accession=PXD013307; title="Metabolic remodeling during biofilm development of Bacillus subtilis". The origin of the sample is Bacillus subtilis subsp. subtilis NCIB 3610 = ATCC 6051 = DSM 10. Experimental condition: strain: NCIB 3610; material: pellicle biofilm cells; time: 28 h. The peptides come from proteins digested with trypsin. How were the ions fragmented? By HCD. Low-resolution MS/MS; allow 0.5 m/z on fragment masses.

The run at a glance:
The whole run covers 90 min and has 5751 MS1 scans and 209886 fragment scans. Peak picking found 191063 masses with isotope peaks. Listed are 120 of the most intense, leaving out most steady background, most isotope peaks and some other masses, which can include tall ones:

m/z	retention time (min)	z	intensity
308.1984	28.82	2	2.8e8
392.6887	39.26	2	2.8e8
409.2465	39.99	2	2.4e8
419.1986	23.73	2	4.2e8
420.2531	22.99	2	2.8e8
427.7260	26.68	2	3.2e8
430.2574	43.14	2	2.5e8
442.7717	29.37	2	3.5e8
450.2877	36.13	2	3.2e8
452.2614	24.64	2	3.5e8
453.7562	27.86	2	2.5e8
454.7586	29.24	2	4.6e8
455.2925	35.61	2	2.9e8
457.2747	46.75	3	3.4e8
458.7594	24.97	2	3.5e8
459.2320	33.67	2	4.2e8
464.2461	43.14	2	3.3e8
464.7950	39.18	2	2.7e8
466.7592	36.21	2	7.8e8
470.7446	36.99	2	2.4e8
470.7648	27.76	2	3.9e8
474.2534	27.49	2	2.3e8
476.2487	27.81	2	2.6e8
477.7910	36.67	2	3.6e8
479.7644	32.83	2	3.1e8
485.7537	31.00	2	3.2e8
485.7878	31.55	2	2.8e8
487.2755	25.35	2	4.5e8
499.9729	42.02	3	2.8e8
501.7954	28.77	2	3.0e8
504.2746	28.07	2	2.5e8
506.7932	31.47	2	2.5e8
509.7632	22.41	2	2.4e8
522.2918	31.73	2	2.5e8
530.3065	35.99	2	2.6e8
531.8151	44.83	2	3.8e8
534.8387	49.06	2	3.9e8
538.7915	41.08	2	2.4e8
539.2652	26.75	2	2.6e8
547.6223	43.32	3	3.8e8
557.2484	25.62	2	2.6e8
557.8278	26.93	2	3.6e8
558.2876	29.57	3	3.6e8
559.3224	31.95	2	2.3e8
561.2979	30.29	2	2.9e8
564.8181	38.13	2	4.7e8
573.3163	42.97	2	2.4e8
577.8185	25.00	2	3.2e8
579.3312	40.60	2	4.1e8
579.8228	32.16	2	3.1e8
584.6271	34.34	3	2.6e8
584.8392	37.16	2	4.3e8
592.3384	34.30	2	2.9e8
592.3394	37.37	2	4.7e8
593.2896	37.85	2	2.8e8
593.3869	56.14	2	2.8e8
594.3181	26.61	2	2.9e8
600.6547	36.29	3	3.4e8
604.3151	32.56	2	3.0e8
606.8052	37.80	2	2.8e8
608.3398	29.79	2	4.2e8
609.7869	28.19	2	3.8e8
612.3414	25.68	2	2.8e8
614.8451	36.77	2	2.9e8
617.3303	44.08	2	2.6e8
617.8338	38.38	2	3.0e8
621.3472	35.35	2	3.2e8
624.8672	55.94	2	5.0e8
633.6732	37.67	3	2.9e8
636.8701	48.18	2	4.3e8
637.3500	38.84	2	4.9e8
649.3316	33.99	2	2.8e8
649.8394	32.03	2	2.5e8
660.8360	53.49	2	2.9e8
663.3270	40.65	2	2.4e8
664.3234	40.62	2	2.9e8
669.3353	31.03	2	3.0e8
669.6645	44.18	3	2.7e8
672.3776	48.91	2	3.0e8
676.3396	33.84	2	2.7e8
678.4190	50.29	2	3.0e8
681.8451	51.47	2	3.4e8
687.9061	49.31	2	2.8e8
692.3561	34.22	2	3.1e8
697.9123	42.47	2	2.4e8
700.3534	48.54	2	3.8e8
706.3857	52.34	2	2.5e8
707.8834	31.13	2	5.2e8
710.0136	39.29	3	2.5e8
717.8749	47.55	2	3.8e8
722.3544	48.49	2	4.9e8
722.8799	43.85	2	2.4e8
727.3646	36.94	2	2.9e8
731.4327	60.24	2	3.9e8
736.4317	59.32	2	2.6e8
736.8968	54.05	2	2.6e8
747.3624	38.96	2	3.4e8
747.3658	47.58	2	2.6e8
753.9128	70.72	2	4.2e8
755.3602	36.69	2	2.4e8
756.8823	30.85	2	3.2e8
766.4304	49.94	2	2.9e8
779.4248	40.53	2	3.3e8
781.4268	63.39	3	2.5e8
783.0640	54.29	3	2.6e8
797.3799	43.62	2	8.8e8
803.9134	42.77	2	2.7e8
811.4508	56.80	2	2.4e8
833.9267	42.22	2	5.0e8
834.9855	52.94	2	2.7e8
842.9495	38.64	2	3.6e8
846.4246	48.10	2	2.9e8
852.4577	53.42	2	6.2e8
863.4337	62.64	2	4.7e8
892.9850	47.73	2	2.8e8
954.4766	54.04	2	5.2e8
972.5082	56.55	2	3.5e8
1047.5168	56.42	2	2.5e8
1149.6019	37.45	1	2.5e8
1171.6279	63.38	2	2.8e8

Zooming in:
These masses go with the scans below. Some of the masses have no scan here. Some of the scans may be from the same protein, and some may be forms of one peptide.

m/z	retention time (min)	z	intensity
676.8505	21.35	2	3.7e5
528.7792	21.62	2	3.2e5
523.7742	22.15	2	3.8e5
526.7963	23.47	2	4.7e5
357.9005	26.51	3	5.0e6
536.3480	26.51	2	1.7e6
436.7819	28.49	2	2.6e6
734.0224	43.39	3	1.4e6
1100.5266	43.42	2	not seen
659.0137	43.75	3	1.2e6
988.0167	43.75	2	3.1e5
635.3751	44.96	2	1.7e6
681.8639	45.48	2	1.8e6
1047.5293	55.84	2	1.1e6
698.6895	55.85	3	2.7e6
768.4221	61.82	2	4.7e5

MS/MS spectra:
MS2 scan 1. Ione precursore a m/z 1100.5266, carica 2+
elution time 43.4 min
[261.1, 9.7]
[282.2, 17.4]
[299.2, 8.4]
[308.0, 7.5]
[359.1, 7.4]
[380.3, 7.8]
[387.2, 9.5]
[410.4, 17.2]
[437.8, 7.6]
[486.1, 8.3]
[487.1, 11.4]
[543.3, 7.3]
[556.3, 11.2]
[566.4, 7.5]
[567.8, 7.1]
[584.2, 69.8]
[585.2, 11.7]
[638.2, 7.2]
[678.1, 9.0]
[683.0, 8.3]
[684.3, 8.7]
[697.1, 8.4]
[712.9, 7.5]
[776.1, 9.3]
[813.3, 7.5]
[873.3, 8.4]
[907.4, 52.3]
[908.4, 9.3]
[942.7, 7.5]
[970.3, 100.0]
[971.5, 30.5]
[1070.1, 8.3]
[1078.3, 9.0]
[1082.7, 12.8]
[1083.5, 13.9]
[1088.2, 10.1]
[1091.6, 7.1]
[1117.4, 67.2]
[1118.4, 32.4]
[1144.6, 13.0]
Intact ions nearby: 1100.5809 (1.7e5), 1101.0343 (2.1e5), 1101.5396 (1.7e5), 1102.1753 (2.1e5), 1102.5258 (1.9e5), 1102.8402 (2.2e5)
Putative IDs: {"TLGDPYEGHIFPC(cam)EPQALR": 0.99}
Source protein: Quercetin 2,3-dioxygenase (qdoI, P42106)
Interpreted peaks: 970.3 = y8 or b9, 584.2 = y5, 1117.4 = y9, 907.4 = y15++, 1118.4 = y9 isotope, 1083.5 = b10, 585.2 = y5 isotope, 487.1 = y4, 387.2 = b4, 776.1 = b7, 684.3 = y11++, 873.3 = y7, 566.4 = y5-H2O, 712.9 = y12++, 1091.6 = p-H2O++

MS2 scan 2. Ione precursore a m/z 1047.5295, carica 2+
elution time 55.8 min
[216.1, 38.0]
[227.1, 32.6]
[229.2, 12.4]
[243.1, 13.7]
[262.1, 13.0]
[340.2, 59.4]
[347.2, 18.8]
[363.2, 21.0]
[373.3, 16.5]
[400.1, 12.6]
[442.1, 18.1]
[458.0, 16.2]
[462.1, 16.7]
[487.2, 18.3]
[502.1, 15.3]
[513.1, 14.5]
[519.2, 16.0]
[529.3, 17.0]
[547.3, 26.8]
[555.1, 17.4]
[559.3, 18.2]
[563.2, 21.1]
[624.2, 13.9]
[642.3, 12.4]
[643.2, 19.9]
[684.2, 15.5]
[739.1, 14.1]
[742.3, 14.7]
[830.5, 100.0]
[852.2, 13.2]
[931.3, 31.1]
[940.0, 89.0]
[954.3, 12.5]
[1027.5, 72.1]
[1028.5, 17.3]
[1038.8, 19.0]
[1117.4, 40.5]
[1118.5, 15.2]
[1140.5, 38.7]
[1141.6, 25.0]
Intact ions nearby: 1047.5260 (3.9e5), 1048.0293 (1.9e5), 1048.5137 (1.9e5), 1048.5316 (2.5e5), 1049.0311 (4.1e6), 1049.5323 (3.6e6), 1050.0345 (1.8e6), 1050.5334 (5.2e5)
Putative IDs: {"SQPELFHDLPLEEVIGDR": 0.90, "ALTNFLVSMGETPGLTAEDK": 0.05}
Source protein: DNA topoisomerase 4 subunit A (parC, Q45066)
Interpreted peaks, assuming the first: 940.0 = y16++, 1027.5 = y9, 1140.5 = y10, 216.1 = b2, 1141.6 = y10 isotope, 1038.8 = p-H2O++, 347.2 = y3, 559.3 = y5, 442.1 = b4, 555.1 = b5, 1028.5 = y9 isotope, 684.2 = b6-H2O, 954.3 = b8

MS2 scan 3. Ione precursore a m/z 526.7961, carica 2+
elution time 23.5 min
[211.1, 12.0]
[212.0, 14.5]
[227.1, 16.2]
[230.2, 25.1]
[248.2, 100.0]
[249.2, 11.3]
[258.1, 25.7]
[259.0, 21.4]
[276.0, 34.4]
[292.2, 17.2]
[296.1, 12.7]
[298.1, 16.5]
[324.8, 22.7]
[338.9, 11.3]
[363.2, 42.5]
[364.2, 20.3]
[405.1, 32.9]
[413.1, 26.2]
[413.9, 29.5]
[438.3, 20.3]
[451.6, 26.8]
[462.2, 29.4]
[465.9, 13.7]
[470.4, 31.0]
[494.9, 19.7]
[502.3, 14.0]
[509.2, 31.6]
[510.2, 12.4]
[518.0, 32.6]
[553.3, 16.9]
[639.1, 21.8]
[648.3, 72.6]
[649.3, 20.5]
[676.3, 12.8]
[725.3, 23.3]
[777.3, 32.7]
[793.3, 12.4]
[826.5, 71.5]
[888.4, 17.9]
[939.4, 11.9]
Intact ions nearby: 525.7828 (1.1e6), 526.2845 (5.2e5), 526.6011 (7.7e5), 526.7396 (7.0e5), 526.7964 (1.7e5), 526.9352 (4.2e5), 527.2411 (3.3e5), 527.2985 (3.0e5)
Putative IDs: {"LLTGDQLHR": 0.98}
Source protein: Quercetin 2,3-dioxygenase (qdoI, P42106)
Interpreted peaks: 826.5 = y7, 363.2 = y6++, 518.0 = p-H2O++, 470.4 = y8++, 413.9 = y7++, 725.3 = y6, 553.3 = y4, 227.1 = b2, 939.4 = y8

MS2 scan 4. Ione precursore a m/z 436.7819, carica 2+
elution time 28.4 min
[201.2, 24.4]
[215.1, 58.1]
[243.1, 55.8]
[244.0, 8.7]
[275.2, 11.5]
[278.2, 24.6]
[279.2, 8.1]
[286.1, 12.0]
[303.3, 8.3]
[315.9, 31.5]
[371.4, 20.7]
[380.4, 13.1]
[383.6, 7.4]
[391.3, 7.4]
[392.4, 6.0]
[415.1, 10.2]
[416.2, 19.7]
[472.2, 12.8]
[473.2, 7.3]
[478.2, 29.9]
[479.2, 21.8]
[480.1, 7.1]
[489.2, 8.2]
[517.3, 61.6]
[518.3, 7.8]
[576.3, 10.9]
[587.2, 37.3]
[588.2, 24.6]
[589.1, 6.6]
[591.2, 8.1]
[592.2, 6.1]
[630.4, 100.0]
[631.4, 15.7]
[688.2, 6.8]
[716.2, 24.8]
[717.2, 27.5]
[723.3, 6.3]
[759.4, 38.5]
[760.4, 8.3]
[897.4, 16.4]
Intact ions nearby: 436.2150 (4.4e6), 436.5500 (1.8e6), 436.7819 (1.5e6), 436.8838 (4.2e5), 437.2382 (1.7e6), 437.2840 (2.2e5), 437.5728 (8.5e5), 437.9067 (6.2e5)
Putative IDs: {"LEITLKR": 0.99}
Source protein: Large ribosomal subunit protein uL30 (rpmD, P19947)
Interpreted peaks: 630.4 = y5, 517.3 = y4, 215.1 = a2, 243.1 = b2, 759.4 = y6, 315.9 = y5++, 371.4 = y6-H2O++, 416.2 = y3, 631.4 = y5 isotope, 380.4 = y6++, 286.1 = y2-NH3, 303.3 = y2, 760.4 = y6 isotope, 518.3 = y4 isotope

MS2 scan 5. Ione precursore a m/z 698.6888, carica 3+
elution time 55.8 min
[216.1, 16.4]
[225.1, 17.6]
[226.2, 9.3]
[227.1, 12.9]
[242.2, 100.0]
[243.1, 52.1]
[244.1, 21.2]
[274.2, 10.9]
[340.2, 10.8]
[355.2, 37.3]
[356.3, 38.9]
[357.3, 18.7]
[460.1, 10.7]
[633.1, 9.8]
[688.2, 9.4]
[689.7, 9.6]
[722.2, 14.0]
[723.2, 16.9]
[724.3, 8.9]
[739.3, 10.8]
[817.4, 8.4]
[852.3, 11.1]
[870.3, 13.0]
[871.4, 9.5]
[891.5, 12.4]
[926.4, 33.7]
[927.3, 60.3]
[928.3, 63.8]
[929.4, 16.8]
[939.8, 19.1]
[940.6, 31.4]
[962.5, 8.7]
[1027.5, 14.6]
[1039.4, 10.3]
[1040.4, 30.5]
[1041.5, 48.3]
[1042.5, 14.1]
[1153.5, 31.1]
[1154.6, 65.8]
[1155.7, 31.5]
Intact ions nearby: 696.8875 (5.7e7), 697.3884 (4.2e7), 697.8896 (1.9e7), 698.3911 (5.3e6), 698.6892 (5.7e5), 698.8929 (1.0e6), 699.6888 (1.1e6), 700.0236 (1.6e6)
Putative IDs: {"SQPELFHDLPLEEVIGDR": 0.90}
Source protein: DNA topoisomerase 4 subunit A (parC, Q45066)
Interpreted peaks: 216.1 = b2, 1027.5 = y9, 891.5 = y15++, 460.1 = y4, 688.2 = y6 or y12-H2O++, 817.4 = y7

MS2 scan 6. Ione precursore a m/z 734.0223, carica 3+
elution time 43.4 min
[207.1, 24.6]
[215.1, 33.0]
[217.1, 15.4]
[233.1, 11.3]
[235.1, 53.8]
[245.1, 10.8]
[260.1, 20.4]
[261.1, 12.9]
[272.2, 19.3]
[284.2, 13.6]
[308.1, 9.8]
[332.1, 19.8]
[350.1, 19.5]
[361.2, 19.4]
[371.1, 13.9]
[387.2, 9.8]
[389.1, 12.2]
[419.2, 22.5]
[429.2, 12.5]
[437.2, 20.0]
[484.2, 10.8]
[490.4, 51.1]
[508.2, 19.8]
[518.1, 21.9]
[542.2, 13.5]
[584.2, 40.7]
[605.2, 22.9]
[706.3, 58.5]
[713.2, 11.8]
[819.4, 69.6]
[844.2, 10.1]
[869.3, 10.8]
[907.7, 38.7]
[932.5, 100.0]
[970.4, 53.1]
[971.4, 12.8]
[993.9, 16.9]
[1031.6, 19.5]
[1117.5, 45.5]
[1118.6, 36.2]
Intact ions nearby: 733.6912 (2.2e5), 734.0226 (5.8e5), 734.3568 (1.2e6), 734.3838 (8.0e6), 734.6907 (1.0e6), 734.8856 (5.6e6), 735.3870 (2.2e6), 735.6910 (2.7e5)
The same neutral mass as scan 1, at another charge and at about the same time. Recurring here: scan 1's b4, y5, y9 and y15++.
Putative IDs: {"TLGDPYEGHIFPC(cam)EPQALR": 0.99}
Source protein: Quercetin 2,3-dioxygenase (qdoI, P42106)
Interpreted peaks: 970.4 = y8 or b9, 1117.5 = y9, 584.2 = y5, 907.7 = y15++, 1118.6 = y9 isotope, 215.1 = b2, 437.2 = y7++, 272.2 = b3, 993.9 = y17++, 542.2 = b10++, 713.2 = y12++ or y6, 484.2 = b5, 387.2 = b4

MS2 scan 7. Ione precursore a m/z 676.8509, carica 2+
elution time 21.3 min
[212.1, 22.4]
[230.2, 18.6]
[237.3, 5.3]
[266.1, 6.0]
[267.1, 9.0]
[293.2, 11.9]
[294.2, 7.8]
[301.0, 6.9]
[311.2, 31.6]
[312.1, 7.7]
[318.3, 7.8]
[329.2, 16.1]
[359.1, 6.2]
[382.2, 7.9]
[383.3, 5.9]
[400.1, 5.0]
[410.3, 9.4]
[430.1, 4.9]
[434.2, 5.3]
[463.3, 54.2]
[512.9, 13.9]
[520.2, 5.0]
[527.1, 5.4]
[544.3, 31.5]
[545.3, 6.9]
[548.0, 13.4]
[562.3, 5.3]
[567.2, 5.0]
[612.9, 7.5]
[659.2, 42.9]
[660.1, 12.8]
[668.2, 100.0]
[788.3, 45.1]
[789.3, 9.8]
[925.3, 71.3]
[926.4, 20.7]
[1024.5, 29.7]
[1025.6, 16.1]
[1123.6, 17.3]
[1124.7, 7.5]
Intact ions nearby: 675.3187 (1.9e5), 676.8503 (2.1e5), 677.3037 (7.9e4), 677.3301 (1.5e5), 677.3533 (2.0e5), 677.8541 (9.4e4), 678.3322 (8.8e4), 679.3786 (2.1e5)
Putative IDs: {"QTVVHEDNAAIR": 0.99}
Source protein: Large ribosomal subunit protein uL30 (rpmD, P19947)
Interpreted peaks: 668.2 = p-H2O++, 925.3 = y8, 463.3 = y8++, 788.3 = y7, 659.2 = y6, 311.2 = b3-H2O, 544.3 = y5, 1024.5 = y9, 212.1 = b2-H2O, 926.4 = y8 isotope, 230.2 = b2, 1123.6 = y10, 1025.6 = y9 isotope, 329.2 = b3, 512.9 = y9++, 660.1 = y6 isotope, 789.3 = y7 isotope, 410.3 = b4-H2O, 612.9 = y11++, 1124.7 = y10 isotope, 545.3 = y5 isotope, 301.0 = a3, 359.1 = y3, 527.1 = y5-NH3, 562.3 = y10++, 400.1 = a4, 430.1 = y4

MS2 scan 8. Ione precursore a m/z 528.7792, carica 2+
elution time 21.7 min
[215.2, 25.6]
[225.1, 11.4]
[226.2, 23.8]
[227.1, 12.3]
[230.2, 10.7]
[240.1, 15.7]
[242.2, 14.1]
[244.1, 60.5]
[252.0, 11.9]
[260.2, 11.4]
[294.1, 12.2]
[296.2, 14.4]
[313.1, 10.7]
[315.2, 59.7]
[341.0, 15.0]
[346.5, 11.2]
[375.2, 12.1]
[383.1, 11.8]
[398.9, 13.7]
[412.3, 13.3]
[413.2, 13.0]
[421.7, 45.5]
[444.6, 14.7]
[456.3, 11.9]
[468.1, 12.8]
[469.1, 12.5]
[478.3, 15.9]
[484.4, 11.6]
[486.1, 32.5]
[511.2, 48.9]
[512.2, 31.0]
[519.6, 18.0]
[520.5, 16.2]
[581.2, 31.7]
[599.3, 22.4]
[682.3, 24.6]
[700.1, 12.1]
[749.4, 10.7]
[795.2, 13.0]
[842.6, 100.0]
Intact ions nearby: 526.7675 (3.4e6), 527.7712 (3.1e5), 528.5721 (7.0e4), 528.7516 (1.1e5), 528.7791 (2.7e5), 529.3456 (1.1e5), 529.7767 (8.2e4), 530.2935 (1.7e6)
Putative IDs: {"TLC(cam)THSLPK": 0.99}
Source protein: Quercetin 2,3-dioxygenase (qdoI, P42106)
Interpreted peaks: 842.6 = y7, 244.1 = y2, 421.7 = y7++, 581.2 = y5, 215.2 = b2, 682.3 = y6 or b6-H2O, 226.2 = y2-H2O, 519.6 = p-H2O++, 478.3 = y8++, 700.1 = b6, 375.2 = b3

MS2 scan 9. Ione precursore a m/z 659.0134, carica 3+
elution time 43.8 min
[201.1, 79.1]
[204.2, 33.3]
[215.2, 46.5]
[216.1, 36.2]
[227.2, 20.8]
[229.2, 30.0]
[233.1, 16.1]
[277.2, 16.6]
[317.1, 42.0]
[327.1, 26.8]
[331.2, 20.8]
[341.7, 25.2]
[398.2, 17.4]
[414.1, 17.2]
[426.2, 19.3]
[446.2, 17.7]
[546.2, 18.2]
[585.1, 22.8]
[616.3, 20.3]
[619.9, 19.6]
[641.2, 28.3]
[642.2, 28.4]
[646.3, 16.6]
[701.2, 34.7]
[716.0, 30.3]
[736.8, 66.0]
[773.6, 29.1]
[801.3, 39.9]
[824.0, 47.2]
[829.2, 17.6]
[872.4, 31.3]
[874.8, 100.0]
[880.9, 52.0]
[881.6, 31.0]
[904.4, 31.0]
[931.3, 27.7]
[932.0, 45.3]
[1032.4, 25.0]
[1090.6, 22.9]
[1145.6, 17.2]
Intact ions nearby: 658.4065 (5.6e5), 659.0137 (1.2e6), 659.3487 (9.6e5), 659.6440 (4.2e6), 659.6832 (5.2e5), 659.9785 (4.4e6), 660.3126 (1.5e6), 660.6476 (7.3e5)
Putative IDs: {"LTNTDITALKEEAEELGK": 0.99}
Source protein: DNA topoisomerase 4 subunit A (parC, Q45066)
Interpreted peaks: 880.9 = y16++, 824.0 = y15++, 215.2 = b2, 317.1 = y3, 701.2 = b13++, 204.2 = y2, 904.4 = y8, 716.0 = y13++, 773.6 = y14++, 641.2 = b6-NH3, 931.3 = y17++, 1032.4 = y9, 446.2 = y4, 1145.6 = y10, 646.3 = y6

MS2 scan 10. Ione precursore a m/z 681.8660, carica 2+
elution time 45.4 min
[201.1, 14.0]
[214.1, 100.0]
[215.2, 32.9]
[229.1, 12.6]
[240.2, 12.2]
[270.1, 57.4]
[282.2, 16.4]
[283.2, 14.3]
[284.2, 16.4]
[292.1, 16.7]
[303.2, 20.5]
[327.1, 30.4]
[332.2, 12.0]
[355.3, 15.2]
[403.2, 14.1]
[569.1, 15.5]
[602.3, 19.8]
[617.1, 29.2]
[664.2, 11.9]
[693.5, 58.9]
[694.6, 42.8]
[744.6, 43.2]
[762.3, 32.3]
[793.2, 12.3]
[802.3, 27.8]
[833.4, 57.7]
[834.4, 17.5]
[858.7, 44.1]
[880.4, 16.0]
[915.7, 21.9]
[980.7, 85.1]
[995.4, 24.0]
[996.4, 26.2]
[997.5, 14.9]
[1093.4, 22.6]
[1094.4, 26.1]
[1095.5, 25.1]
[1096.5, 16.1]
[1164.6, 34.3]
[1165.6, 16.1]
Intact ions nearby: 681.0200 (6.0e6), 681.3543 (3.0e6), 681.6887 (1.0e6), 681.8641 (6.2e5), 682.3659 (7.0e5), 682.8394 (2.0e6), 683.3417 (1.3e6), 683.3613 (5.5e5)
Putative IDs: {"VVALFAC(cam)GLEQR": 0.99}
Source protein: DNA topoisomerase 4 subunit A (parC, Q45066)
Interpreted peaks: 833.4 = y7, 270.1 = b3, 1164.6 = y10, 762.3 = y6, 1093.4 = y9, 303.2 = y2, 602.3 = y5, 834.4 = y7 isotope, 1165.6 = y10 isotope, 355.3 = a4

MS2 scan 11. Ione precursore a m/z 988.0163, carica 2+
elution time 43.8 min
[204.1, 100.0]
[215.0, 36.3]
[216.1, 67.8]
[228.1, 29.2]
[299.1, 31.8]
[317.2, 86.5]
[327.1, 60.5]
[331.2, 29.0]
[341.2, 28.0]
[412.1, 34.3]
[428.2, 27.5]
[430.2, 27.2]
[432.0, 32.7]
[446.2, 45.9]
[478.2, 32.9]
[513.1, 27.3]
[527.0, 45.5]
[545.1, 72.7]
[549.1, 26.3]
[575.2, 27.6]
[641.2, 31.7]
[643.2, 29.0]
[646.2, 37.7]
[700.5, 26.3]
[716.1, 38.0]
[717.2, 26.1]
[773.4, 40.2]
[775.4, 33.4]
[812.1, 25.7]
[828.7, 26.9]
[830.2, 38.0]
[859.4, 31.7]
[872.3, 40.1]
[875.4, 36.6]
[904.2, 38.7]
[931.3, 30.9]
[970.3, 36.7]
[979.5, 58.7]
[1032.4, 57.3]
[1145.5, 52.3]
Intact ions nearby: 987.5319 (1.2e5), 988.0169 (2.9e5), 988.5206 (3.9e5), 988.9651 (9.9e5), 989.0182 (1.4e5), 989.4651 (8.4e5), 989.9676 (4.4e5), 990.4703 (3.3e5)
Same neutral mass as scan 9, in a different charge state and at about the same time. Recurring here: that scan's y4, y6, y8, y9, y10, y13++, y14++ and y17++.
Putative IDs: {"LTNTDITALKEEAEELGK": 0.99}
Source protein: DNA topoisomerase 4 subunit A (parC, Q45066)
Interpreted peaks: 204.1 = y2, 317.2 = y3, 545.1 = b5, 1032.4 = y9, 1145.5 = y10, 446.2 = y4, 773.4 = y14++, 904.2 = y8, 830.2 = b8, 716.1 = y13++, 646.2 = y6, 215.0 = b2, 412.1 = b4-H2O, 775.4 = y7, 299.1 = y3-H2O, 641.2 = b6-NH3, 931.3 = y17++, 575.2 = y5, 428.2 = y4-H2O, 430.2 = b4, 812.1 = b8-H2O

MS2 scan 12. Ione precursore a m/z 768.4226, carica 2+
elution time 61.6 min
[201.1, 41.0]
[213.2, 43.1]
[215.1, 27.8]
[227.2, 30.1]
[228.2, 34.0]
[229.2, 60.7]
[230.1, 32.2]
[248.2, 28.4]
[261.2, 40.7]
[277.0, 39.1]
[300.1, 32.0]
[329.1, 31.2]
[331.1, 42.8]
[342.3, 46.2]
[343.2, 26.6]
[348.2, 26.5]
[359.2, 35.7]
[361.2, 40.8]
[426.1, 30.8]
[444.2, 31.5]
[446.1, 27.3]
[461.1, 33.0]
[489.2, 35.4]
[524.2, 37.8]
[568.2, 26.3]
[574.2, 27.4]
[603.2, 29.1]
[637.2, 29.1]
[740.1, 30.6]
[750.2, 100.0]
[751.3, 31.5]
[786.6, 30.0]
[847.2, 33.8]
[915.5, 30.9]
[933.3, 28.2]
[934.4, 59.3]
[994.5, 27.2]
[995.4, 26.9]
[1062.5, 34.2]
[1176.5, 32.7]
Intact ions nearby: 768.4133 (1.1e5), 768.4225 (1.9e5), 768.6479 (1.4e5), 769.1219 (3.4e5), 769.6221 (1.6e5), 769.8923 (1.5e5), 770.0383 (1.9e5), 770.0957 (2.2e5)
Putative IDs: {"STGDLFEIVLLSGGK": 0.99}
Source protein: Quercetin 2,3-dioxygenase (qdoI, P42106)
Interpreted peaks: 750.2 = b7, 361.2 = b4, 261.2 = y3, 1062.5 = y10, 461.1 = y5, 751.3 = b7 isotope, 915.5 = y9, 786.6 = y8, 603.2 = b6-H2O, 574.2 = y6, 446.1 = a5, 348.2 = y4

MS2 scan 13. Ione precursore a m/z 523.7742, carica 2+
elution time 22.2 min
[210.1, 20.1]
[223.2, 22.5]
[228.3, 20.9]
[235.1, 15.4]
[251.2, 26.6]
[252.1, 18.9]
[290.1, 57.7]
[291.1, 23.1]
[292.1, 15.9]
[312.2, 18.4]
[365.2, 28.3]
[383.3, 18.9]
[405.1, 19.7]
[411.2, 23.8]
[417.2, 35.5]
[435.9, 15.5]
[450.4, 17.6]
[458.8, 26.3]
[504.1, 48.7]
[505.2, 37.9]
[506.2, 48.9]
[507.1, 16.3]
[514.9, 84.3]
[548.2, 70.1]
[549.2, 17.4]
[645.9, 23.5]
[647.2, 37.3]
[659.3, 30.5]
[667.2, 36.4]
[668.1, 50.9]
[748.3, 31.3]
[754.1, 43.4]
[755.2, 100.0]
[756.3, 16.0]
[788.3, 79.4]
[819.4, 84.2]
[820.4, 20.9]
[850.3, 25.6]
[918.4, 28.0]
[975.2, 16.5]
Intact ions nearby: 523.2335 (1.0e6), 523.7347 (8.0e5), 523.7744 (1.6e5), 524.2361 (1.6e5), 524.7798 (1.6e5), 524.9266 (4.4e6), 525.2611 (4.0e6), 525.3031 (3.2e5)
Putative IDs: {"QVATVMANGR": 0.98}
Source protein: Quercetin 2,3-dioxygenase (qdoI, P42106)
Interpreted peaks: 514.9 = p-H2O++, 819.4 = y8, 548.2 = y5, 647.2 = y6, 417.2 = y4, 748.3 = y7, 918.4 = y9, 820.4 = y8 isotope, 210.1 = b2-H2O, 383.3 = b4-NH3, 549.2 = y5 isotope

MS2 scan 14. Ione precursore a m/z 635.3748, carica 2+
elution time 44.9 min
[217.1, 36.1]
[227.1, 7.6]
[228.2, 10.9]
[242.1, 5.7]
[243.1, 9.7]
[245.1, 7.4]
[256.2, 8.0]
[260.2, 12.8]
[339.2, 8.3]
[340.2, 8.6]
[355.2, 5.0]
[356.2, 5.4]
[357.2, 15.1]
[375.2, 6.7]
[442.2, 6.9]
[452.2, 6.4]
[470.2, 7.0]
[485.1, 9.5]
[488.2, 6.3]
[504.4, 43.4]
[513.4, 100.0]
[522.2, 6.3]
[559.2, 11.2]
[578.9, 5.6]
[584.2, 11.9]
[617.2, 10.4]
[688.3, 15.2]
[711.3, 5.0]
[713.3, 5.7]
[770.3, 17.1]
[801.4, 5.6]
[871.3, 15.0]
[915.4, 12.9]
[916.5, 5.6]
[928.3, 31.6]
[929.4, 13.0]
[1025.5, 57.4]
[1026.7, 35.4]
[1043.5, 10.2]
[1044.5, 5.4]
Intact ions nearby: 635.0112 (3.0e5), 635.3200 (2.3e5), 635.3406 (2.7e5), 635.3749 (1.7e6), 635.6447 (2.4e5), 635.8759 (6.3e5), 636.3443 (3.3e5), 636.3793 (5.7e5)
Putative IDs: {"ILQNIEALDLK": 0.99}
Source protein: Quercetin 2,3-dioxygenase (qdoI, P42106)
Interpreted peaks: 513.4 = y9-H2O++, 688.3 = y6, 357.2 = y3-H2O, 915.4 = y8, 260.2 = y2, 559.2 = y5, 1043.5 = y9, 243.1 = y2-NH3, 227.1 = b2, 470.2 = y4-H2O, 375.2 = y3, 452.2 = b4-NH3, 522.2 = y9++, 488.2 = y4, 242.1 = y2-H2O, 916.5 = y8 isotope, 578.9 = y10++, 801.4 = y7, 1044.5 = y9 isotope, 711.3 = b6, 355.2 = b3

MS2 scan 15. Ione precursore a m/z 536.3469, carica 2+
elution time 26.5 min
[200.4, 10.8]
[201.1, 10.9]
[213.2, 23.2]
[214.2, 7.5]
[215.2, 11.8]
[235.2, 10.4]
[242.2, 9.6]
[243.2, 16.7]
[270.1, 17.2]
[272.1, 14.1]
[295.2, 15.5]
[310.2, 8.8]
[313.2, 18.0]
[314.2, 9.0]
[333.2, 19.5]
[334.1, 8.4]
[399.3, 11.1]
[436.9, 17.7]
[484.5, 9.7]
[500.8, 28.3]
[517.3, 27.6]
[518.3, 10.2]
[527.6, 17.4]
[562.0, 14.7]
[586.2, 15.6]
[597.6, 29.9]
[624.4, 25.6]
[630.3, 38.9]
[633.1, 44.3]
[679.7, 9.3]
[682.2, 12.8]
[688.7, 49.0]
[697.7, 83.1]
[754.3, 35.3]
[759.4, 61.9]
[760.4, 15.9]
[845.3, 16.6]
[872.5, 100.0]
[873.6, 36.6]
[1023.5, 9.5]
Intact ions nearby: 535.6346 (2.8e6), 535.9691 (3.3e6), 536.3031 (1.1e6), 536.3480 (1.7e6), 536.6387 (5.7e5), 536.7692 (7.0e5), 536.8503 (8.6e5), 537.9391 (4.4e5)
Relative to scan 4, this peptide measures about 199.13 Da heavier. The peaks in common include scan 4's y4, y5 and y6.
Putative IDs: {"AKLEITLKR": 0.99}
Source protein: Large ribosomal subunit protein uL30 (rpmD, P19947)
Interpreted peaks: 872.5 = y7, 759.4 = y6, 630.3 = y5, 873.6 = y7 isotope, 500.8 = y8++, 517.3 = y4, 313.2 = b3, 436.9 = y7++, 527.6 = p-H2O++, 760.4 = y6 isotope, 295.2 = b3-H2O, 399.3 = y3-NH3, 518.3 = y4 isotope

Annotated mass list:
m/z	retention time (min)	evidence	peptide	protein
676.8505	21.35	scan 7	QTVVHEDNAAIR	rpmD
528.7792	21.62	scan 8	TLC(cam)THSLPK	qdoI
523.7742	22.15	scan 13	QVATVMANGR	qdoI
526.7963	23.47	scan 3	LLTGDQLHR	qdoI
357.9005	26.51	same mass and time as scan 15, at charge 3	AKLEITLKR	rpmD
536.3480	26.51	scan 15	AKLEITLKR	rpmD
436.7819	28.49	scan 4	LEITLKR	rpmD
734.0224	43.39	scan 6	TLGDPYEGHIFPC(cam)EPQALR	qdoI
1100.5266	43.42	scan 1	TLGDPYEGHIFPC(cam)EPQALR	qdoI
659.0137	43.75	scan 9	LTNTDITALKEEAEELGK	parC
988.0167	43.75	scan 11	LTNTDITALKEEAEELGK	parC
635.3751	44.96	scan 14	ILQNIEALDLK	qdoI
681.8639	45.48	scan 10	VVALFAC(cam)GLEQR	parC
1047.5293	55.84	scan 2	SQPELFHDLPLEEVIGDR	parC
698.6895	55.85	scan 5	SQPELFHDLPLEEVIGDR	parC
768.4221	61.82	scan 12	STGDLFEIVLLSGGK	qdoI

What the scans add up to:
- Scans 1, 3, 6, 8, 12, 13 and 14: 6 peptides of Quercetin 2,3-dioxygenase (qdoI, P42106). These scans cover residues 3-11, 31-55, 198-206, 301-319 and 323-333 of its 337 residues.
- Scans 2, 5, 9, 10 and 11: 3 peptides of DNA topoisomerase 4 subunit A (parC, Q45066). These scans cover residues 2-19, 430-447 and 746-757 of its 806 residues.
- Scans 4, 7 and 15: 3 peptides of Large ribosomal subunit protein uL30 (rpmD, P19947). These scans cover residues 2-10 and 33-44 of its 59 residues.